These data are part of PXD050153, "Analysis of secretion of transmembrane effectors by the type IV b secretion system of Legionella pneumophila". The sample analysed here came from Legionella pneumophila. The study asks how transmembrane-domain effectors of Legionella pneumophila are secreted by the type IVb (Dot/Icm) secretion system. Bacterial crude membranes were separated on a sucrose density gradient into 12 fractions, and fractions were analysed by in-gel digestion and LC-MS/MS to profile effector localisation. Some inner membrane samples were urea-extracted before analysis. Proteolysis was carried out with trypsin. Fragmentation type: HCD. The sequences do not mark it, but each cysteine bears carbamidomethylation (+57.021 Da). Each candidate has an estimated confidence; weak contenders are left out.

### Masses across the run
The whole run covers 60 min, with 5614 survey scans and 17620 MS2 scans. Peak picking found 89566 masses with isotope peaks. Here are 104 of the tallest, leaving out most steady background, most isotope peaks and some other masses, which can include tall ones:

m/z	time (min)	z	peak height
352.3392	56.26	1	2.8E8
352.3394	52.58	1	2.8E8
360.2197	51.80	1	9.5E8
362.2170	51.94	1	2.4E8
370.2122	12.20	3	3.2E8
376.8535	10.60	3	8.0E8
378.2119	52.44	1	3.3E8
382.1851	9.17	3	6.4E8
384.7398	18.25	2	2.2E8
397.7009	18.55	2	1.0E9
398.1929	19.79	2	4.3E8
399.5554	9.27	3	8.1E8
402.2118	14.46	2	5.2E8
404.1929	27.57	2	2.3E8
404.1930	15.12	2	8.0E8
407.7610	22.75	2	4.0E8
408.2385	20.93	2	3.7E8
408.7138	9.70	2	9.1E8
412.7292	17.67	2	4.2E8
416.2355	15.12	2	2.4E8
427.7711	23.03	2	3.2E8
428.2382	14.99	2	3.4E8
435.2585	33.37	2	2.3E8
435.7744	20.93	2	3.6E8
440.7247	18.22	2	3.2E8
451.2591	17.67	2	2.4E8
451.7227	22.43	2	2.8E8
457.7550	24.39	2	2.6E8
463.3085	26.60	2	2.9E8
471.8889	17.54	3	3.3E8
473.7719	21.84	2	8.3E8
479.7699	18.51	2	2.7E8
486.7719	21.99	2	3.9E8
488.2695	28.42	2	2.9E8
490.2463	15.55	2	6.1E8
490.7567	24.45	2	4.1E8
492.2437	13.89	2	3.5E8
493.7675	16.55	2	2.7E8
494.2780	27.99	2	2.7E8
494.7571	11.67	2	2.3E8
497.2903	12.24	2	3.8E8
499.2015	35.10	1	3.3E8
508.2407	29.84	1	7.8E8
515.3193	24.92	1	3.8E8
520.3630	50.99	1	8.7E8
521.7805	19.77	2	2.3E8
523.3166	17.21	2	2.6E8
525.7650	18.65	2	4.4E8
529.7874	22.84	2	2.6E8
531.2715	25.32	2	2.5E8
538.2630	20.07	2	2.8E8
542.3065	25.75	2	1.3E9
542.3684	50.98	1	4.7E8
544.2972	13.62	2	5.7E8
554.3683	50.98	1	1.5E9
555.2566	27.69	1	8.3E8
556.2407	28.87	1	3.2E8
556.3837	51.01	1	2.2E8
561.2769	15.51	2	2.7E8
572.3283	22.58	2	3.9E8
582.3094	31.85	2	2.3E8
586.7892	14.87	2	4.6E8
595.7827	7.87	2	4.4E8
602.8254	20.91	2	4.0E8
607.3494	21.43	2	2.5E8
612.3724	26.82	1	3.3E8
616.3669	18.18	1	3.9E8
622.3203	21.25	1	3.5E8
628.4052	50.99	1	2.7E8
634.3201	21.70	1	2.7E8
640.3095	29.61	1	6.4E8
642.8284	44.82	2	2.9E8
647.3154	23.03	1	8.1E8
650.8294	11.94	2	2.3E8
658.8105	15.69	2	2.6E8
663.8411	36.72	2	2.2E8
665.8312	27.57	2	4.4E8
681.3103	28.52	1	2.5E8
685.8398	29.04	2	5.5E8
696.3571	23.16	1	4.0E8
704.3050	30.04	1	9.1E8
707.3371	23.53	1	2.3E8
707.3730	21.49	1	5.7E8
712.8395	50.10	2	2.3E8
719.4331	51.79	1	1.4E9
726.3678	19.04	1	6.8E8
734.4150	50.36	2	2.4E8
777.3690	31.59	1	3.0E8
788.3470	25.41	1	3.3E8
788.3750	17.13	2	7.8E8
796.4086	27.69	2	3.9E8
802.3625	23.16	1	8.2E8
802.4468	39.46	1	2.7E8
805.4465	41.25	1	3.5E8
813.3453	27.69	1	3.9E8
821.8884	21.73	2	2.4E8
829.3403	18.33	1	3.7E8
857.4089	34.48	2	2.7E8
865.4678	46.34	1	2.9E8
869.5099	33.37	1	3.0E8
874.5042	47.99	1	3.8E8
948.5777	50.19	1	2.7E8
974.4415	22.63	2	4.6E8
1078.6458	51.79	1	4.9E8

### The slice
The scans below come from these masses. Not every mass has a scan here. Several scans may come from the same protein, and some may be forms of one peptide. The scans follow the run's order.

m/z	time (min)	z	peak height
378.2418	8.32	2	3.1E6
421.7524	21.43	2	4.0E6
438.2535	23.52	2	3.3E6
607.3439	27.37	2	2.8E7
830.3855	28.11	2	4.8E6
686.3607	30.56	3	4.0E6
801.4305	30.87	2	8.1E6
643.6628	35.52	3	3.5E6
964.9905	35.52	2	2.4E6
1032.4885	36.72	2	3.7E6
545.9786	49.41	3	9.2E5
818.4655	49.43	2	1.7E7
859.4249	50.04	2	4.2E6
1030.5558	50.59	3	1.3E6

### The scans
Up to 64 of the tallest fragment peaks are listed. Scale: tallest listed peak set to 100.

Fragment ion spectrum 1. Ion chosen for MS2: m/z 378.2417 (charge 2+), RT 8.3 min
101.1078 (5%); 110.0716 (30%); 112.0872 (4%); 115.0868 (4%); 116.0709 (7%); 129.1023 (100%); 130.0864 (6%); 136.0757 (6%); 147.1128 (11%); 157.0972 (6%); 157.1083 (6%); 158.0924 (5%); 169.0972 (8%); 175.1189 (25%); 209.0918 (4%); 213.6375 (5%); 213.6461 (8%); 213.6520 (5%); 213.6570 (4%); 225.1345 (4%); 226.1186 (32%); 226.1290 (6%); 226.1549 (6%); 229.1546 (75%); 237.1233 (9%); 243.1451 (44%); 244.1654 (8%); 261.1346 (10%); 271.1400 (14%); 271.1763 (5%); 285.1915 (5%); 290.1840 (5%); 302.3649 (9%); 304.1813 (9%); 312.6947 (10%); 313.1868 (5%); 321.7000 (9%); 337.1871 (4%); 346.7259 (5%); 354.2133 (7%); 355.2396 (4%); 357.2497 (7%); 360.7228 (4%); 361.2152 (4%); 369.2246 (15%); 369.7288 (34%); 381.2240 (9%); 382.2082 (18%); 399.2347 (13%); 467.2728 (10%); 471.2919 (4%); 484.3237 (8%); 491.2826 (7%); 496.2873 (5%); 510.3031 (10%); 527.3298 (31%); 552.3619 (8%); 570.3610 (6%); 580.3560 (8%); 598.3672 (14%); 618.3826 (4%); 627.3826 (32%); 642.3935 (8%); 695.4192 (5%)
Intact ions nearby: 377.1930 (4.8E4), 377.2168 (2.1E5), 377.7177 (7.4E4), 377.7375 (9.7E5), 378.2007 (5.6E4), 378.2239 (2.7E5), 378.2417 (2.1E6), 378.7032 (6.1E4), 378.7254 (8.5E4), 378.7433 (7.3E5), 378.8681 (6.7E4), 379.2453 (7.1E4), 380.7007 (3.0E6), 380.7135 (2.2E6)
Fragment annotation: 229.15 y2, 357.25 y3, 471.29 y4, 570.36 y5, 627.38 y6, 285.19 b3, 399.23 b4, 527.33 b5, 312.69 b6 2+, 169.10 b2-NH3, 381.22 b4-H2O, 382.21 b4-NH3, 510.30 b5-NH3, 304.18 b6-NH3 2+, 101.11 a1, 369.73 parent-NH3 2+, 271.14 int. GVN
ID: KGVNKPL
Probability correct: 0.99
From: S41 family peptidase (JBJ86_08450, A0A130SFW9)

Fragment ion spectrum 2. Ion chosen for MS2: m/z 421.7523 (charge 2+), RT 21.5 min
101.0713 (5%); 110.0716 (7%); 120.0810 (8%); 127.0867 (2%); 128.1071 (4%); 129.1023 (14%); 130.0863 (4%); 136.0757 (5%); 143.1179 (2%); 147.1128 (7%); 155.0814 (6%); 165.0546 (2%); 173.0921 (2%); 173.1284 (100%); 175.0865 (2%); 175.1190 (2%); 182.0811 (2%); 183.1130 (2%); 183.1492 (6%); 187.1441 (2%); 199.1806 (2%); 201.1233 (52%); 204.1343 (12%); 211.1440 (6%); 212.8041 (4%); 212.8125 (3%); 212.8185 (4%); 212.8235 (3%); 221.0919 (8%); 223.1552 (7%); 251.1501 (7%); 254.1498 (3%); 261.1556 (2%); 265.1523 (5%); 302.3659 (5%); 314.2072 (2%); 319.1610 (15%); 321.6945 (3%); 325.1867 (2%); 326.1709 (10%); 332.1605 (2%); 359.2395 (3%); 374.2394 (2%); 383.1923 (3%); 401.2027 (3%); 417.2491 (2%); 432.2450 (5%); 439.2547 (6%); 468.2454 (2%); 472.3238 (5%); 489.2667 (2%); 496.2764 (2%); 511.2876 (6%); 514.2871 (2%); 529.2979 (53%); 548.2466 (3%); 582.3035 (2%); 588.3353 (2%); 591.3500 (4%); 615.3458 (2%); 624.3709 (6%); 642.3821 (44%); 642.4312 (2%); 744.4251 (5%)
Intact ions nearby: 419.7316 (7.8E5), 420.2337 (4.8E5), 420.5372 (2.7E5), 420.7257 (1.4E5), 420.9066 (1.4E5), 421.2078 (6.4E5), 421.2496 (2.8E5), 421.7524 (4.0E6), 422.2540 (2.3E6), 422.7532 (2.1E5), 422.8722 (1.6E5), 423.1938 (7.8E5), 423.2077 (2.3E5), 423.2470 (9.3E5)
Fragment annotation: 147.11 y1, 204.13 y2, 319.16 y3, 432.25 y4, 529.30 y5, 265.15 y5 2+, 642.38 y6, 321.69 y6 2+, 201.12 b2, 314.21 b3, 129.10 y1-H2O, 130.09 y1-NH3, 511.29 y5-H2O, 624.37 y6-H2O, 183.11 b2-H2O, 173.13 a2, 183.15 int. LP-CO, 211.14 int. LP, 326.17 int. PLD, 383.19 int. PLDG, 439.25 int. LPLD
ID: TVLPLDGK
Probability correct: 0.99
From: S41 family peptidase (JBJ86_08450, A0A130SFW9)

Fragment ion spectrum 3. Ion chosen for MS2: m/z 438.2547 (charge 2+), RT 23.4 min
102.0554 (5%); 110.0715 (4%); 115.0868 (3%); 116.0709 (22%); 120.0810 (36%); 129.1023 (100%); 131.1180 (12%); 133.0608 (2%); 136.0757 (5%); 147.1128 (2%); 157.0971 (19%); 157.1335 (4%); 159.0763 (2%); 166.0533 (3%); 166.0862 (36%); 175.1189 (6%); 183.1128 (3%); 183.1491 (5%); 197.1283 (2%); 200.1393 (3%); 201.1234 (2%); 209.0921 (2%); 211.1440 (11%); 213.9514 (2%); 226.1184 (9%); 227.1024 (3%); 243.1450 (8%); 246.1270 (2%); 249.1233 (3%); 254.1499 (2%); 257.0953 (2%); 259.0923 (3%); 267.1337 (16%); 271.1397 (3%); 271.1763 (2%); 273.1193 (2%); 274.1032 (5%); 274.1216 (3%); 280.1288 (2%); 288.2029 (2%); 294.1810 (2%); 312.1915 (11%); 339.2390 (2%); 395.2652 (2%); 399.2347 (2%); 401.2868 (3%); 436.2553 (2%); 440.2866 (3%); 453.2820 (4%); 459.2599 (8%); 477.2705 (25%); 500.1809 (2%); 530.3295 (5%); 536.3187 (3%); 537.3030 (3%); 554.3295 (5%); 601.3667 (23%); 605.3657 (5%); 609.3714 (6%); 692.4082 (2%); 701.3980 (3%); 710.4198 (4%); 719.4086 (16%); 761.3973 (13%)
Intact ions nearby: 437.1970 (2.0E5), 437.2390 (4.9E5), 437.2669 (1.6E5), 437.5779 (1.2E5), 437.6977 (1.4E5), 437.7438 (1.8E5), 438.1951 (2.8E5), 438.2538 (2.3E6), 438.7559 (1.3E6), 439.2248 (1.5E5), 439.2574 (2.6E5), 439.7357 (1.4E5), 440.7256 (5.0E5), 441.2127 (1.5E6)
Fragment annotation: 166.09 y1, 267.13 y2, 477.27 y4, 605.37 y5, 719.41 y6, 157.10 b2, 271.14 b3, 399.23 b4, 609.37 b6, 710.42 b7, 249.12 y2-H2O, 459.26 y4-H2O, 294.18 y5-H2O 2+, 701.40 y6-H2O, 692.41 b7-H2O, 129.10 a2, 243.15 a3, 183.15 int. PL-CO, 211.14 int. PL, 312.19 int. PLT, 339.24 int. KPL, 440.29 int. KPLT, 453.28 int. NKPL, 120.08 immonium F
ID: GVNKPLTF
Probability correct: 0.98
From: S41 family peptidase (JBJ86_08450, A0A130SFW9)

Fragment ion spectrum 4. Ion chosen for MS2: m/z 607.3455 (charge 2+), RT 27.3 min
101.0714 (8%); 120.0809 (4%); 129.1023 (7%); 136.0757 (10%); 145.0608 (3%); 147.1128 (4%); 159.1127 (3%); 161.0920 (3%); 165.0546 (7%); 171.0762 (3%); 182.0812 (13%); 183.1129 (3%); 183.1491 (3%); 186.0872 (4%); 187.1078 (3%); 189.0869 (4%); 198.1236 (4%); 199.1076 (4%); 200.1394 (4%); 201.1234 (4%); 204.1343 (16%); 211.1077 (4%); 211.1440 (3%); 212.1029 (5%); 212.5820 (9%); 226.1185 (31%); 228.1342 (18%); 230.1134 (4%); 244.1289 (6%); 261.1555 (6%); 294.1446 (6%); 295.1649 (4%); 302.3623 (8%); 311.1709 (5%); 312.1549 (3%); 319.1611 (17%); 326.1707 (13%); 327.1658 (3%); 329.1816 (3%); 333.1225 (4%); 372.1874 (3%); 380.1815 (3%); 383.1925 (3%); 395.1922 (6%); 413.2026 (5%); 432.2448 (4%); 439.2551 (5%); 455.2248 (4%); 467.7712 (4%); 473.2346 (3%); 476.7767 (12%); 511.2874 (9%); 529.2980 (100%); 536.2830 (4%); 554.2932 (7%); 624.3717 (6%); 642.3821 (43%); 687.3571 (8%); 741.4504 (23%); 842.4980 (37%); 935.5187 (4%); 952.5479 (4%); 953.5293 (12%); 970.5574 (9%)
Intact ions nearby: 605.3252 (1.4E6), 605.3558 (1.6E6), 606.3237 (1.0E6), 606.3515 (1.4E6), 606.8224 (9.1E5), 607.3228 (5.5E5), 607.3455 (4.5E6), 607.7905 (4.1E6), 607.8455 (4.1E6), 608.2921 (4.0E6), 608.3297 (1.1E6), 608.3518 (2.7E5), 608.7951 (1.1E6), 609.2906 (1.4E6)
Relative to scan 2, the neutral mass is about 371.19 Da heavier. Recurring here: scan 2's y1, y2, y3, y4, y5 and y6.
Fragment annotation: 147.11 y1, 204.13 y2, 319.16 y3, 432.24 y4, 529.30 y5, 642.38 y6, 741.45 y7, 842.50 y8, 970.56 y9, 145.06 b2, 244.13 b3, 372.19 b4, 473.23 b5, 129.10 y1-H2O, 187.11 y2-NH3, 511.29 y5-H2O, 624.37 y6-H2O, 952.55 y9-H2O, 953.53 y9-NH3, 476.78 y9-H2O 2+, 226.12 b3-H2O, 455.22 b5-H2O, 554.29 b6-H2O, 183.11 int. TV-H2O, 183.15 int. LP-CO, 200.14 int. VQ-CO, 201.12 int. TV, 211.14 int. LP, 212.10 int. QT-H2O, 228.13 int. VQ, 230.11 int. QT, 311.17 int. VQT-H2O, 326.17 int. PLD, 329.18 int. VQT, 383.19 int. PLDG, 439.26 int. LPLD, 101.07 immonium Q
ID: GSVQTVLPLDGK
Probability correct: 0.99
From: S41 family peptidase (JBJ86_08450, A0A130SFW9)

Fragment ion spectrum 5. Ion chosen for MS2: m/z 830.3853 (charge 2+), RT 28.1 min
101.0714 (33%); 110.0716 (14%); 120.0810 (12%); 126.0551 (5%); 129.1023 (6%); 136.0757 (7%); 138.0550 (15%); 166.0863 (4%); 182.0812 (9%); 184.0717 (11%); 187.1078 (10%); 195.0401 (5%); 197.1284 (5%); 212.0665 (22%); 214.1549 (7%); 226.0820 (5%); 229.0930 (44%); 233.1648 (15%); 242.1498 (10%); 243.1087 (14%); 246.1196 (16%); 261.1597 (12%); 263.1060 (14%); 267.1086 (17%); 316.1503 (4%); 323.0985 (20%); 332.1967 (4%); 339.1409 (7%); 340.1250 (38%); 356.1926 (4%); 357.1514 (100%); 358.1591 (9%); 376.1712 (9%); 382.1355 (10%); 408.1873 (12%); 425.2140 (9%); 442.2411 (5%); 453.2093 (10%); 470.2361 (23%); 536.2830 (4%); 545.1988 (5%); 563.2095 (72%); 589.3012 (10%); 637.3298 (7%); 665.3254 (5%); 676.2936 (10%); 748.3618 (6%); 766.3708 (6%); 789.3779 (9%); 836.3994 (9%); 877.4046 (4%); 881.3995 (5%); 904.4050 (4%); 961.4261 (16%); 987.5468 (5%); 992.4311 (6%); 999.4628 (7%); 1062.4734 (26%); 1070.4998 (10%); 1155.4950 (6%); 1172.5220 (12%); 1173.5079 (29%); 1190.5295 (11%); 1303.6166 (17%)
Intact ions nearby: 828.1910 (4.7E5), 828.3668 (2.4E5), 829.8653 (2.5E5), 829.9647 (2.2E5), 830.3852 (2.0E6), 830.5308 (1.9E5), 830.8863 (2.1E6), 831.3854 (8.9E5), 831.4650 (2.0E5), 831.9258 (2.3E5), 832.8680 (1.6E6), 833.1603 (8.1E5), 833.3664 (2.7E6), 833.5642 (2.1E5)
Fragment annotation: 182.08 y1, 563.21 y4, 676.29 y5, 789.38 y6, 904.41 y7, 961.43 y8, 1062.47 y9, 1190.53 y10, 1303.62 y11, 229.09 b2, 357.15 b3, 470.24 b4, 545.20 y4-H2O, 1172.52 y10-H2O, 1173.51 y10-NH3, 212.07 b2-NH3, 339.14 b3-H2O, 340.13 b3-NH3, 453.21 b4-NH3, 442.24 a4, 214.15 int. QI-CO, 242.15 int. QI, 243.11 int. NQ, 267.11 int. HE, 356.19 int. NQI, 382.14 int. HED, 101.07 immonium Q, 110.07 immonium H, 136.08 immonium Y
ID: NNQIQTGDLIHEDY
Probability correct: 0.99
From: S41 family peptidase (JBJ86_08450, A0A130SFW9)

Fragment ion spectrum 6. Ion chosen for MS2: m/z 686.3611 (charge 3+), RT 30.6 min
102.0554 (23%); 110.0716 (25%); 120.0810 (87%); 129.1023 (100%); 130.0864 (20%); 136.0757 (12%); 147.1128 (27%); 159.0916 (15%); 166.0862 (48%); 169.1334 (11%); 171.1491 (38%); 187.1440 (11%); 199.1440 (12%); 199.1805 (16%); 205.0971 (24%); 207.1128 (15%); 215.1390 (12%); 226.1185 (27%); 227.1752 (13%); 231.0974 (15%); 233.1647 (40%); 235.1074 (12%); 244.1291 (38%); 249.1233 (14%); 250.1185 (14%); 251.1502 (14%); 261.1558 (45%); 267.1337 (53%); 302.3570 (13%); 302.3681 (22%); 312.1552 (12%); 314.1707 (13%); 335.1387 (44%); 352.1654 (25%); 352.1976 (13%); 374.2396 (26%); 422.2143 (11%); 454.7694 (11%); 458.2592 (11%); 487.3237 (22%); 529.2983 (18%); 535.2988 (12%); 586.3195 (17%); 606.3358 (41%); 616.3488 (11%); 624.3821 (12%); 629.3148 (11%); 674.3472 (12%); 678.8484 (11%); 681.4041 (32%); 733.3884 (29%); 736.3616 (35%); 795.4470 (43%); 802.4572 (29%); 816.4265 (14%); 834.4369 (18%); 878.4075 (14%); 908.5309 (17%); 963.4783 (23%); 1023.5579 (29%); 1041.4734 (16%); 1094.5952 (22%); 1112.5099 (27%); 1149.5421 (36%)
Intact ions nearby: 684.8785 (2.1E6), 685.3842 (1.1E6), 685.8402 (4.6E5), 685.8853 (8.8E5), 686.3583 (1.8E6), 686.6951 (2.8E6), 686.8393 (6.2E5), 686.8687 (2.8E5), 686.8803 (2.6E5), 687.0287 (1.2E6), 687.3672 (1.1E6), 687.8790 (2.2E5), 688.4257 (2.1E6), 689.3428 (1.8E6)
Fragment annotation: 147.11 y1, 261.16 y2, 374.24 y3, 487.32 y4, 624.38 y5, 681.40 y6, 795.45 y7, 908.53 y8, 454.77 y8 2+, 1023.56 y9, 1094.60 y10, 244.13 b2, 458.26 b4, 529.30 b5, 586.32 b6, 733.39 b7, 834.44 b8, 963.48 b9, 1149.54 b11, 129.10 y1-H2O, 130.09 y1-NH3, 226.12 b2-H2O, 816.43 b8-H2O, 187.14 int. TL-CO, 199.18 int. LI-CO, 205.10 int. GF, 215.14 int. TL, 227.18 int. LI, 231.10 int. TE, 249.12 int. FT, 251.15 int. HL, 422.21 int. LNGH, 102.06 immonium E, 110.07 immonium H, 120.08 immonium F
ID: KDTLAGFTEADLNGHLINK
Probability correct: 0.99
From: S41 family peptidase (JBJ86_08450, A0A130SFW9)

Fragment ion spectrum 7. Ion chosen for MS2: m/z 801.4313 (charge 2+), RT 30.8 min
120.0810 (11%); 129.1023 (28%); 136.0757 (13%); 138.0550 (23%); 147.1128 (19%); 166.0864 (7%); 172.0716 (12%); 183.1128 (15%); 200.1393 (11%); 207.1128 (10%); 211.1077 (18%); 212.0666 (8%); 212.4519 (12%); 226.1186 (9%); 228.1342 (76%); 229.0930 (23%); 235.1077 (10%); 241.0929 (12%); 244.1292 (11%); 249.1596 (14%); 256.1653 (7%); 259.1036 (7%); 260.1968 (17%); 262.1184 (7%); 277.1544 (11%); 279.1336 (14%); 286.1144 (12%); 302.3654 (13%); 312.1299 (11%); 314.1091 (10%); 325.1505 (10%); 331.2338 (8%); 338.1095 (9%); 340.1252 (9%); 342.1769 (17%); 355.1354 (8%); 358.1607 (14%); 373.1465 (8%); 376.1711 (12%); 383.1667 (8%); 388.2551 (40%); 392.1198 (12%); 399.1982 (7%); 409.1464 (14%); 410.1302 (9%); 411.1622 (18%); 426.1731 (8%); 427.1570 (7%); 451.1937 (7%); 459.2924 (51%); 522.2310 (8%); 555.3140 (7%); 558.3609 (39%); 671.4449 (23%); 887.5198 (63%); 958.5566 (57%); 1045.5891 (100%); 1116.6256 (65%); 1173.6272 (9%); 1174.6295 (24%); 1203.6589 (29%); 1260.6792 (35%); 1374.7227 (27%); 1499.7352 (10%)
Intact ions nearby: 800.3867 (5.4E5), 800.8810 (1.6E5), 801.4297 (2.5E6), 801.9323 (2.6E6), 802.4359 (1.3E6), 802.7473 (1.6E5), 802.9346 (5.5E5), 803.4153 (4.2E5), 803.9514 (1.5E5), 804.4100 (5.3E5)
Fragment annotation: 147.11 y1, 260.20 y2, 331.23 y3, 388.26 y4, 459.29 y5, 558.36 y6, 671.44 y7, 887.52 y9, 958.56 y10, 1045.59 y11, 1116.63 y12, 1203.66 y13, 1260.68 y14, 1374.72 y15, 228.13 b2, 342.18 b3, 399.20 b4, 129.10 y1-H2O, 211.11 b2-NH3, 325.15 b3-NH3, 200.14 a2, 172.07 int. NG, 229.09 int. NN, 241.09 int. NGS-H2O, 259.10 int. NGS, 286.11 int. NNG, 373.15 int. NNGS
ID: INNGSASASEIVAGALK
Probability correct: 0.99
From: S41 family peptidase (JBJ86_08450, A0A130SFW9)

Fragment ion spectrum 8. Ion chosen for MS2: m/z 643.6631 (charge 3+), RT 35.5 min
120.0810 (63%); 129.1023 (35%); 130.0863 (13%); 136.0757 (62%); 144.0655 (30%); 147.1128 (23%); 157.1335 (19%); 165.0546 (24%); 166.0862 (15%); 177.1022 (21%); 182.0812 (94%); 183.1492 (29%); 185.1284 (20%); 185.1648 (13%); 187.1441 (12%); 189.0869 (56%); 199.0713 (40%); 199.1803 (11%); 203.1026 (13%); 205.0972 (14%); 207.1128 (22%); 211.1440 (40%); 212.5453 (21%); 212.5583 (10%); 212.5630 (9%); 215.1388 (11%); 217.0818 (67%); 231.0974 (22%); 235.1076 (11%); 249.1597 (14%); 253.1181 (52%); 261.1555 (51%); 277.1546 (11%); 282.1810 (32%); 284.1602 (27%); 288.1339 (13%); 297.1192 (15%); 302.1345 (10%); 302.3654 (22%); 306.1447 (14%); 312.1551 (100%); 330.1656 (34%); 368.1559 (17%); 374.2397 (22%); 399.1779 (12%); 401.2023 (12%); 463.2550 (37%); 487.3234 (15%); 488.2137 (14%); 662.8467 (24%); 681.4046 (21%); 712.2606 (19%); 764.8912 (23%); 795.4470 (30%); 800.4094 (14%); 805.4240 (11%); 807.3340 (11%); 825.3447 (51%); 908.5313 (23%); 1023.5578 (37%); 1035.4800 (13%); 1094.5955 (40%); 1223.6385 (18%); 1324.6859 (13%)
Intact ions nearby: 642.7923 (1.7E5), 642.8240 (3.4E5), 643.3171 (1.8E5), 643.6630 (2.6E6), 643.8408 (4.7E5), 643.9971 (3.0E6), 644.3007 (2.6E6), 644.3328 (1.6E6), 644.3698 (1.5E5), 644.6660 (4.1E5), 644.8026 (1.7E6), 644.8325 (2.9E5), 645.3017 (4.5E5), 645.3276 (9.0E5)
Against scan 6, this peptide measures about 128.09 Da lighter. The peaks in common include that scan's y2, y3, y4, y6, y7, y8, y9 and y10. Moved by the same mass: scan 6's b4 to 330.17 (b3 here), b5 to 401.20 (b4 here).
Fragment annotation: 147.11 y1, 261.16 y2, 374.24 y3, 487.32 y4, 681.40 y6, 795.45 y7, 908.53 y8, 1023.56 y9, 1094.60 y10, 1223.64 y11, 1324.69 y12, 662.85 y12 2+, 764.89 y14 2+, 800.41 y15 2+, 217.08 b2, 330.17 b3, 401.20 b4, 129.10 y1-H2O, 130.09 y1-NH3, 199.07 b2-H2O, 312.16 b3-H2O, 189.09 a2, 157.13 int. LA-CO, 177.10 int. GF-CO, 185.13 int. LA, 187.14 int. TL-CO, 203.10 int. TE-CO, 205.10 int. GF, 215.14 int. TL, 231.10 int. TE, 288.13 int. GFT-H2O, 302.13 int. TEA, 306.14 int. GFT, 120.08 immonium F
ID: DTLAGFTEADLNGHLINK
Probability correct: 0.99
From: S41 family peptidase (JBJ86_08450, A0A130SFW9)

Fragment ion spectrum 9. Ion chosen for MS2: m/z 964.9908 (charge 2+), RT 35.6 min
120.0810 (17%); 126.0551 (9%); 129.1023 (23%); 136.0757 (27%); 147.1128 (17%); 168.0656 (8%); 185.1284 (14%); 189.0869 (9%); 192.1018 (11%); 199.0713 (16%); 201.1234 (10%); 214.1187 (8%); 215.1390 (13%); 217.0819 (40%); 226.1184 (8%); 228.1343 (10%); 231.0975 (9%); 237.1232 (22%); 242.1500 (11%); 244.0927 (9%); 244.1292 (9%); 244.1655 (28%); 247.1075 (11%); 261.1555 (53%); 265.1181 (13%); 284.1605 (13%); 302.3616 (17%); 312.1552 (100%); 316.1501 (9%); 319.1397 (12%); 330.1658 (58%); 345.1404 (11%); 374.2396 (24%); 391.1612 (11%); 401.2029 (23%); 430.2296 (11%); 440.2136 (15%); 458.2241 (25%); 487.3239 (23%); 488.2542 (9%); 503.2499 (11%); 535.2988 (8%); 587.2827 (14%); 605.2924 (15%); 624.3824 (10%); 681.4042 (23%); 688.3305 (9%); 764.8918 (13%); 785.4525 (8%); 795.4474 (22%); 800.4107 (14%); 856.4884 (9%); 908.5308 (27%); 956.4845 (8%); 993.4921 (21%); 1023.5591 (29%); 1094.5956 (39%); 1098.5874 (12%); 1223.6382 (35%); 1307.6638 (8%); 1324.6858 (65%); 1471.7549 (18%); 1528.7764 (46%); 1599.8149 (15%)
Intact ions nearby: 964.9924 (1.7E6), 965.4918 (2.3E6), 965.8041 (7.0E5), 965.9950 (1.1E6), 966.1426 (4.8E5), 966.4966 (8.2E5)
The same neutral mass as scan 8, at another charge and at about the same time. The peaks in common include scan 8's y7, y8, y9, y10, y11, y12, y14 2+ and y15 2+.
Fragment annotation: 147.11 y1, 261.16 y2, 374.24 y3, 487.32 y4, 624.38 y5, 681.40 y6, 795.45 y7, 908.53 y8, 1023.56 y9, 1094.60 y10, 1223.64 y11, 1324.69 y12, 1471.75 y13, 1528.78 y14, 764.89 y14 2+, 1599.81 y15, 800.41 y15 2+, 217.08 b2, 330.17 b3, 401.20 b4, 458.22 b5, 605.29 b6, 129.10 y1-H2O, 244.13 y2-NH3, 1307.66 y12-NH3, 199.07 b2-H2O, 312.16 b3-H2O, 440.21 b5-H2O, 587.28 b6-H2O, 688.33 b7-H2O, 189.09 a2, 430.23 a5, 956.48 parent-NH3 2+, 185.13 int. LA, 215.14 int. TL, 228.13 int. LN, 231.10 int. TE, 242.15 int. LAG, 120.08 immonium F
ID: DTLAGFTEADLNGHLINK
Probability correct: 0.99
From: S41 family peptidase (JBJ86_08450, A0A130SFW9)

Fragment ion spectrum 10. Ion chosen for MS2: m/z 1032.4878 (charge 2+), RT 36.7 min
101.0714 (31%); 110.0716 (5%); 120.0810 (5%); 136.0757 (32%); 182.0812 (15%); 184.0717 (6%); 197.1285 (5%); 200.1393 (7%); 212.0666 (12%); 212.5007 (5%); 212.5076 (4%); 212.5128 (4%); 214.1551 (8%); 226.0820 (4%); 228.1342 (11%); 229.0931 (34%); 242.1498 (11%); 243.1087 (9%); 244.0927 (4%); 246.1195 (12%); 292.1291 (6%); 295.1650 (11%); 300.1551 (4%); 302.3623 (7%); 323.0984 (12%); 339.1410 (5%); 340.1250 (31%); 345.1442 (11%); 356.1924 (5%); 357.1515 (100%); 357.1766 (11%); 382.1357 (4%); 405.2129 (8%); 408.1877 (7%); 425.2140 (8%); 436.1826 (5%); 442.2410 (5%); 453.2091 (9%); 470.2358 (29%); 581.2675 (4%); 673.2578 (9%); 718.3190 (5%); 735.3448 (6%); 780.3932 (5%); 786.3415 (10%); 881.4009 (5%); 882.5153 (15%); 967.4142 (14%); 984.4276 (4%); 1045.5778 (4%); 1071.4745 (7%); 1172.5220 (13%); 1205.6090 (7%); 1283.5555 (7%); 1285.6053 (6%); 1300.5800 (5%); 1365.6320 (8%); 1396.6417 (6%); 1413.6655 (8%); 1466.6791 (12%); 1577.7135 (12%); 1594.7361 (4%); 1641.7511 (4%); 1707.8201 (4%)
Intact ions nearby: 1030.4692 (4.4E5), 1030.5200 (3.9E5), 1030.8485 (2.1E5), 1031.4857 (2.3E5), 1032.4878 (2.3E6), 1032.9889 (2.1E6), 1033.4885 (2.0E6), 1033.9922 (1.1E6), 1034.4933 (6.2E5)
Relative to scan 5, this peptide measures about 404.20 Da heavier. The peaks in common include scan 5's b2, b3, b4 and y1. Shifted by that mass: scan 5's y4 to 967.41 (y7 here), y8 to 1365.63 (y11 here), y9 to 1466.68 (y12 here), y10 to 1594.74 (y13 here), y11 to 1707.82 (y14 here).
Fragment annotation: 182.08 y1, 295.17 y2, 967.41 y7, 1365.63 y11, 1466.68 y12, 1594.74 y13, 1707.82 y14, 229.09 b2, 357.15 b3, 470.24 b4, 1641.75 b14, 405.21 y3-H2O, 1577.71 y13-NH3, 212.07 b2-NH3, 339.14 b3-H2O, 340.13 b3-NH3, 453.21 b4-NH3, 581.27 b5-NH3, 442.24 a4, 214.16 int. QI-CO, 242.15 int. QI, 243.11 int. NQ, 292.13 int. YQ, 356.19 int. NQI, 382.14 int. HED, 101.07 immonium Q, 110.07 immonium H, 136.08 immonium Y
ID: NNQIQTGDLIHEDYQLY
Probability correct: 0.99
From: S41 family peptidase (JBJ86_08450, A0A130SFW9)

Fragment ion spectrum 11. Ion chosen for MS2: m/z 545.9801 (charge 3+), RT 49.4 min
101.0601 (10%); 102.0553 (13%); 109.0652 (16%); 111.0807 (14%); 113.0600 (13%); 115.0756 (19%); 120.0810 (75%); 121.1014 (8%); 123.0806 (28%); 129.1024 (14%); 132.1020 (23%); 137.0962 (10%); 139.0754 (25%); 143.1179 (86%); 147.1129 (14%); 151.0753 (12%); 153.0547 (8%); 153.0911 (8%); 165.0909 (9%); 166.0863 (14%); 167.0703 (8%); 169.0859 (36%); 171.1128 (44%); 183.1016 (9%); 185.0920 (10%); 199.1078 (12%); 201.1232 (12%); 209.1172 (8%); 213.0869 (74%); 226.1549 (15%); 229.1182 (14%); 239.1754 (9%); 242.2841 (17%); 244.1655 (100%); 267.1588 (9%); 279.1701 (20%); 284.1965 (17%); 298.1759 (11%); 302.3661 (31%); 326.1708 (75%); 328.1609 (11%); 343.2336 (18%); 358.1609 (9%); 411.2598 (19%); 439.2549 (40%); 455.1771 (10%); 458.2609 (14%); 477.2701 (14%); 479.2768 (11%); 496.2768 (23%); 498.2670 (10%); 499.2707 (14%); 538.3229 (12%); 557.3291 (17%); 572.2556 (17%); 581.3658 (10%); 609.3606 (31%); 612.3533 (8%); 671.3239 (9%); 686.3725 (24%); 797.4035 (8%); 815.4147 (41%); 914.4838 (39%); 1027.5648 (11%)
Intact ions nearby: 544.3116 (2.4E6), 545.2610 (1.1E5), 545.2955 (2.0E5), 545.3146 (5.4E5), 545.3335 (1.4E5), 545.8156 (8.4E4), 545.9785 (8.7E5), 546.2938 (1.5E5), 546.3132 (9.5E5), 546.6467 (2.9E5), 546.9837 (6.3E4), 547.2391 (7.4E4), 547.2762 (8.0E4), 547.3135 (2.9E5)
Fragment annotation: 147.11 y1, 244.17 y2, 343.23 y3, 458.26 y4, 557.33 y5, 279.17 y5 2+, 686.37 y6, 815.41 y7, 914.48 y8, 1027.56 y9, 171.11 b2, 284.20 b3, 496.28 b5, 609.36 b6, 129.10 y1-H2O, 226.15 y2-H2O, 797.40 y7-H2O, 143.12 a2, 581.37 a6, 326.17 int. IPD, 358.16 int. VEE, 439.25 int. IIPD, 538.32 int. PDIIV, 102.06 immonium E
ID: GIIPDIIVEEVDVPK
Probability correct: 0.99
From: S41 family peptidase (JBJ86_08450, A0A130SFW9)

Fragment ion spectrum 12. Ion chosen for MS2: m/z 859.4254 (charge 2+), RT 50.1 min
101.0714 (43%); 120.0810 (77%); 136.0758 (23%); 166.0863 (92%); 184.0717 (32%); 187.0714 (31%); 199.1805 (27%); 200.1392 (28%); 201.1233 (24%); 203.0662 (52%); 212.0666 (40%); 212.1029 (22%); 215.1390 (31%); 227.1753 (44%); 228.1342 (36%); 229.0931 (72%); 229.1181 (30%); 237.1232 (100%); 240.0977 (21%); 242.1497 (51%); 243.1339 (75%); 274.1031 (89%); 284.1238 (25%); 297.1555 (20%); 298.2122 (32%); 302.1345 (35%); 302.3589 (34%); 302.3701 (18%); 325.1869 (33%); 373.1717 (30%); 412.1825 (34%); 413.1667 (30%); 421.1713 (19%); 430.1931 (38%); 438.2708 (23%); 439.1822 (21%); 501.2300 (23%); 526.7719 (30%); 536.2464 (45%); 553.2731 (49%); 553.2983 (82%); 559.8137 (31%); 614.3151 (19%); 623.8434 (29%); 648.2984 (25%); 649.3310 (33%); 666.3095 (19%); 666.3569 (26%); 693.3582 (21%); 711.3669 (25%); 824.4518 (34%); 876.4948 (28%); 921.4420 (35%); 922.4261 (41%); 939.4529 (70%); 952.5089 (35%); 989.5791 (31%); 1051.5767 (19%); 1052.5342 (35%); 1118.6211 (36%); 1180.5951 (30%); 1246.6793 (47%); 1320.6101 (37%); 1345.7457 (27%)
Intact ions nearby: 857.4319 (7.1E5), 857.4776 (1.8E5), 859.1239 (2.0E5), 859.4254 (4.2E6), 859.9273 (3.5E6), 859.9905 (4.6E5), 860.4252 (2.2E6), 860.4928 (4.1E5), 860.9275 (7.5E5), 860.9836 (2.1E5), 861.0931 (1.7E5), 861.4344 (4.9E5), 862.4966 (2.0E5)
Fragment annotation: 166.09 y1, 237.12 y2, 439.18 y4, 666.31 y6, 229.09 b2, 553.27 b6, 666.36 b7, 939.45 b10, 1052.53 b11, 1180.60 b12, 421.17 y4-H2O, 648.30 y6-H2O, 212.07 b2-NH3, 536.25 b6-NH3, 649.33 b7-NH3, 921.44 b10-H2O, 922.43 b10-NH3, 212.10 int. PGG, 228.13 int. GGL, 274.10 int. DSA, 284.12 int. VSD-H2O, 302.13 int. VSD, 325.19 int. PGGL, 373.17 int. VSDA, 430.19 int. QVSD, 438.27 int. PGGLL, 553.30 int. PGGLLD, 101.07 immonium Q, 120.08 immonium F
ID: NNPGGLLDSAIQVSDAF
Probability correct: 0.99
From: S41 family peptidase (JBJ86_08450, A0A130SFW9)

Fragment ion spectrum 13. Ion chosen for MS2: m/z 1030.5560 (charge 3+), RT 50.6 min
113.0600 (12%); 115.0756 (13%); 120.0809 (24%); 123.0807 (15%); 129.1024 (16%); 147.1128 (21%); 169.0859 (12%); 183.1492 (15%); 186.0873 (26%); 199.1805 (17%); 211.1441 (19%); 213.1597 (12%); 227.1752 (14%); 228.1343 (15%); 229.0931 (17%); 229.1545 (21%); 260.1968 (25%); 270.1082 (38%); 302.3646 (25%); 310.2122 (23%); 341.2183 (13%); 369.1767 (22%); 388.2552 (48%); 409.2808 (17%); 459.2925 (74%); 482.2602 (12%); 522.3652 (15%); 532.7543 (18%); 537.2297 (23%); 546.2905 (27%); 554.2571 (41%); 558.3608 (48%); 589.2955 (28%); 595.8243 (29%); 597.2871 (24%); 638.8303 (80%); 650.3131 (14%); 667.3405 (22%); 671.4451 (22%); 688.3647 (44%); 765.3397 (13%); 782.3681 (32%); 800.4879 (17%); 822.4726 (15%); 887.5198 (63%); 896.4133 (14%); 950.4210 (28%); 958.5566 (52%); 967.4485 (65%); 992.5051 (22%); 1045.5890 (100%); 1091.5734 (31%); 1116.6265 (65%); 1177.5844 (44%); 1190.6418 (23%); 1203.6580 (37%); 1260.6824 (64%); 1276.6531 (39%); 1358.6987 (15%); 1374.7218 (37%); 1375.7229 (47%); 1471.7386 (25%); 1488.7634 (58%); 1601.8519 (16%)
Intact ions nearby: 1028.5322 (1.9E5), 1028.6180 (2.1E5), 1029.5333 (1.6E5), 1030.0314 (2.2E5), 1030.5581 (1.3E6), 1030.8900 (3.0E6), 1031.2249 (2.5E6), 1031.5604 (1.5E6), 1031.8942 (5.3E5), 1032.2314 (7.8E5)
Against scan 7, this peptide measures about 1487.80 Da heavier. The peaks in common include that scan's y7, y9, y10, y11, y12, y13, y14 and y15.
Fragment annotation: 147.11 y1, 260.20 y2, 388.26 y4, 459.29 y5, 558.36 y6, 671.45 y7, 800.49 y8, 887.52 y9, 958.56 y10, 1045.59 y11, 1116.63 y12, 1203.66 y13, 1260.68 y14, 1374.72 y15, 1488.76 y16, 1601.85 y17, 186.09 b2, 554.26 b6, 667.34 b7, 782.37 b8, 896.41 b9, 967.45 b10, 1177.58 b12, 1276.65 b13, 1375.72 b14, 129.10 y1-H2O, 1471.74 y16-NH3, 537.23 b6-NH3, 650.31 b7-NH3, 765.34 b8-NH3, 950.42 b10-NH3, 1358.70 b14-NH3, 183.15 int. PI-CO, 199.18 int. LI-CO, 211.14 int. PI, 213.16 int. VL, 227.18 int. LI, 228.13 int. IN, 229.09 int. NN, 270.11 int. PGD, 310.21 int. PIV, 341.22 int. LIN, 369.18 int. PGDV, 409.28 int. PIVV, 482.26 int. PGDVL, 522.37 int. PIVVL, 597.29 int. PGDVLD
ID: ANPGDVLDNAPIVVLINNGSASASEIVAGALK
Probability correct: 0.99
From: S41 family peptidase (JBJ86_08450, A0A130SFW9)

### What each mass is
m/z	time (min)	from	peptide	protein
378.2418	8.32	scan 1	KGVNKPL	S41 family peptidase (A0A130SFW9)
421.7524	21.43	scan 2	TVLPLDGK	S41 family peptidase (A0A130SFW9)
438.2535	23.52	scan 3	GVNKPLTF	S41 family peptidase (A0A130SFW9)
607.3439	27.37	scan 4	GSVQTVLPLDGK	S41 family peptidase (A0A130SFW9)
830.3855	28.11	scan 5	NNQIQTGDLIHEDY	S41 family peptidase (A0A130SFW9)
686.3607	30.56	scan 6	KDTLAGFTEADLNGHLINK	S41 family peptidase (A0A130SFW9)
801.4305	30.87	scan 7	INNGSASASEIVAGALK	S41 family peptidase (A0A130SFW9)
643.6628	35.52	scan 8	DTLAGFTEADLNGHLINK	S41 family peptidase (A0A130SFW9)
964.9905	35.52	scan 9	DTLAGFTEADLNGHLINK	S41 family peptidase (A0A130SFW9)
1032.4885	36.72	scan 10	NNQIQTGDLIHEDYQLY	S41 family peptidase (A0A130SFW9)
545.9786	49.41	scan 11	GIIPDIIVEEVDVPK	S41 family peptidase (A0A130SFW9)
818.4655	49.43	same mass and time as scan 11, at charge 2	GIIPDIIVEEVDVPK	S41 family peptidase (A0A130SFW9)
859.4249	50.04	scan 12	NNPGGLLDSAIQVSDAF	S41 family peptidase (A0A130SFW9)
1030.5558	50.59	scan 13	ANPGDVLDNAPIVVLINNGSASASEIVAGALK	S41 family peptidase (A0A130SFW9)

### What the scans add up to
- Scans 1, 2, 3, 4, 5, 6, 7, 8, 9, 10, 11, 12 and 13: 12 peptides of S41 family peptidase (JBJ86_08450, A0A130SFW9). These scans cover residues 175-183, 244-260, 288-319, 335-346, 368-382, 387-405 and 415-431 of its 445 residues.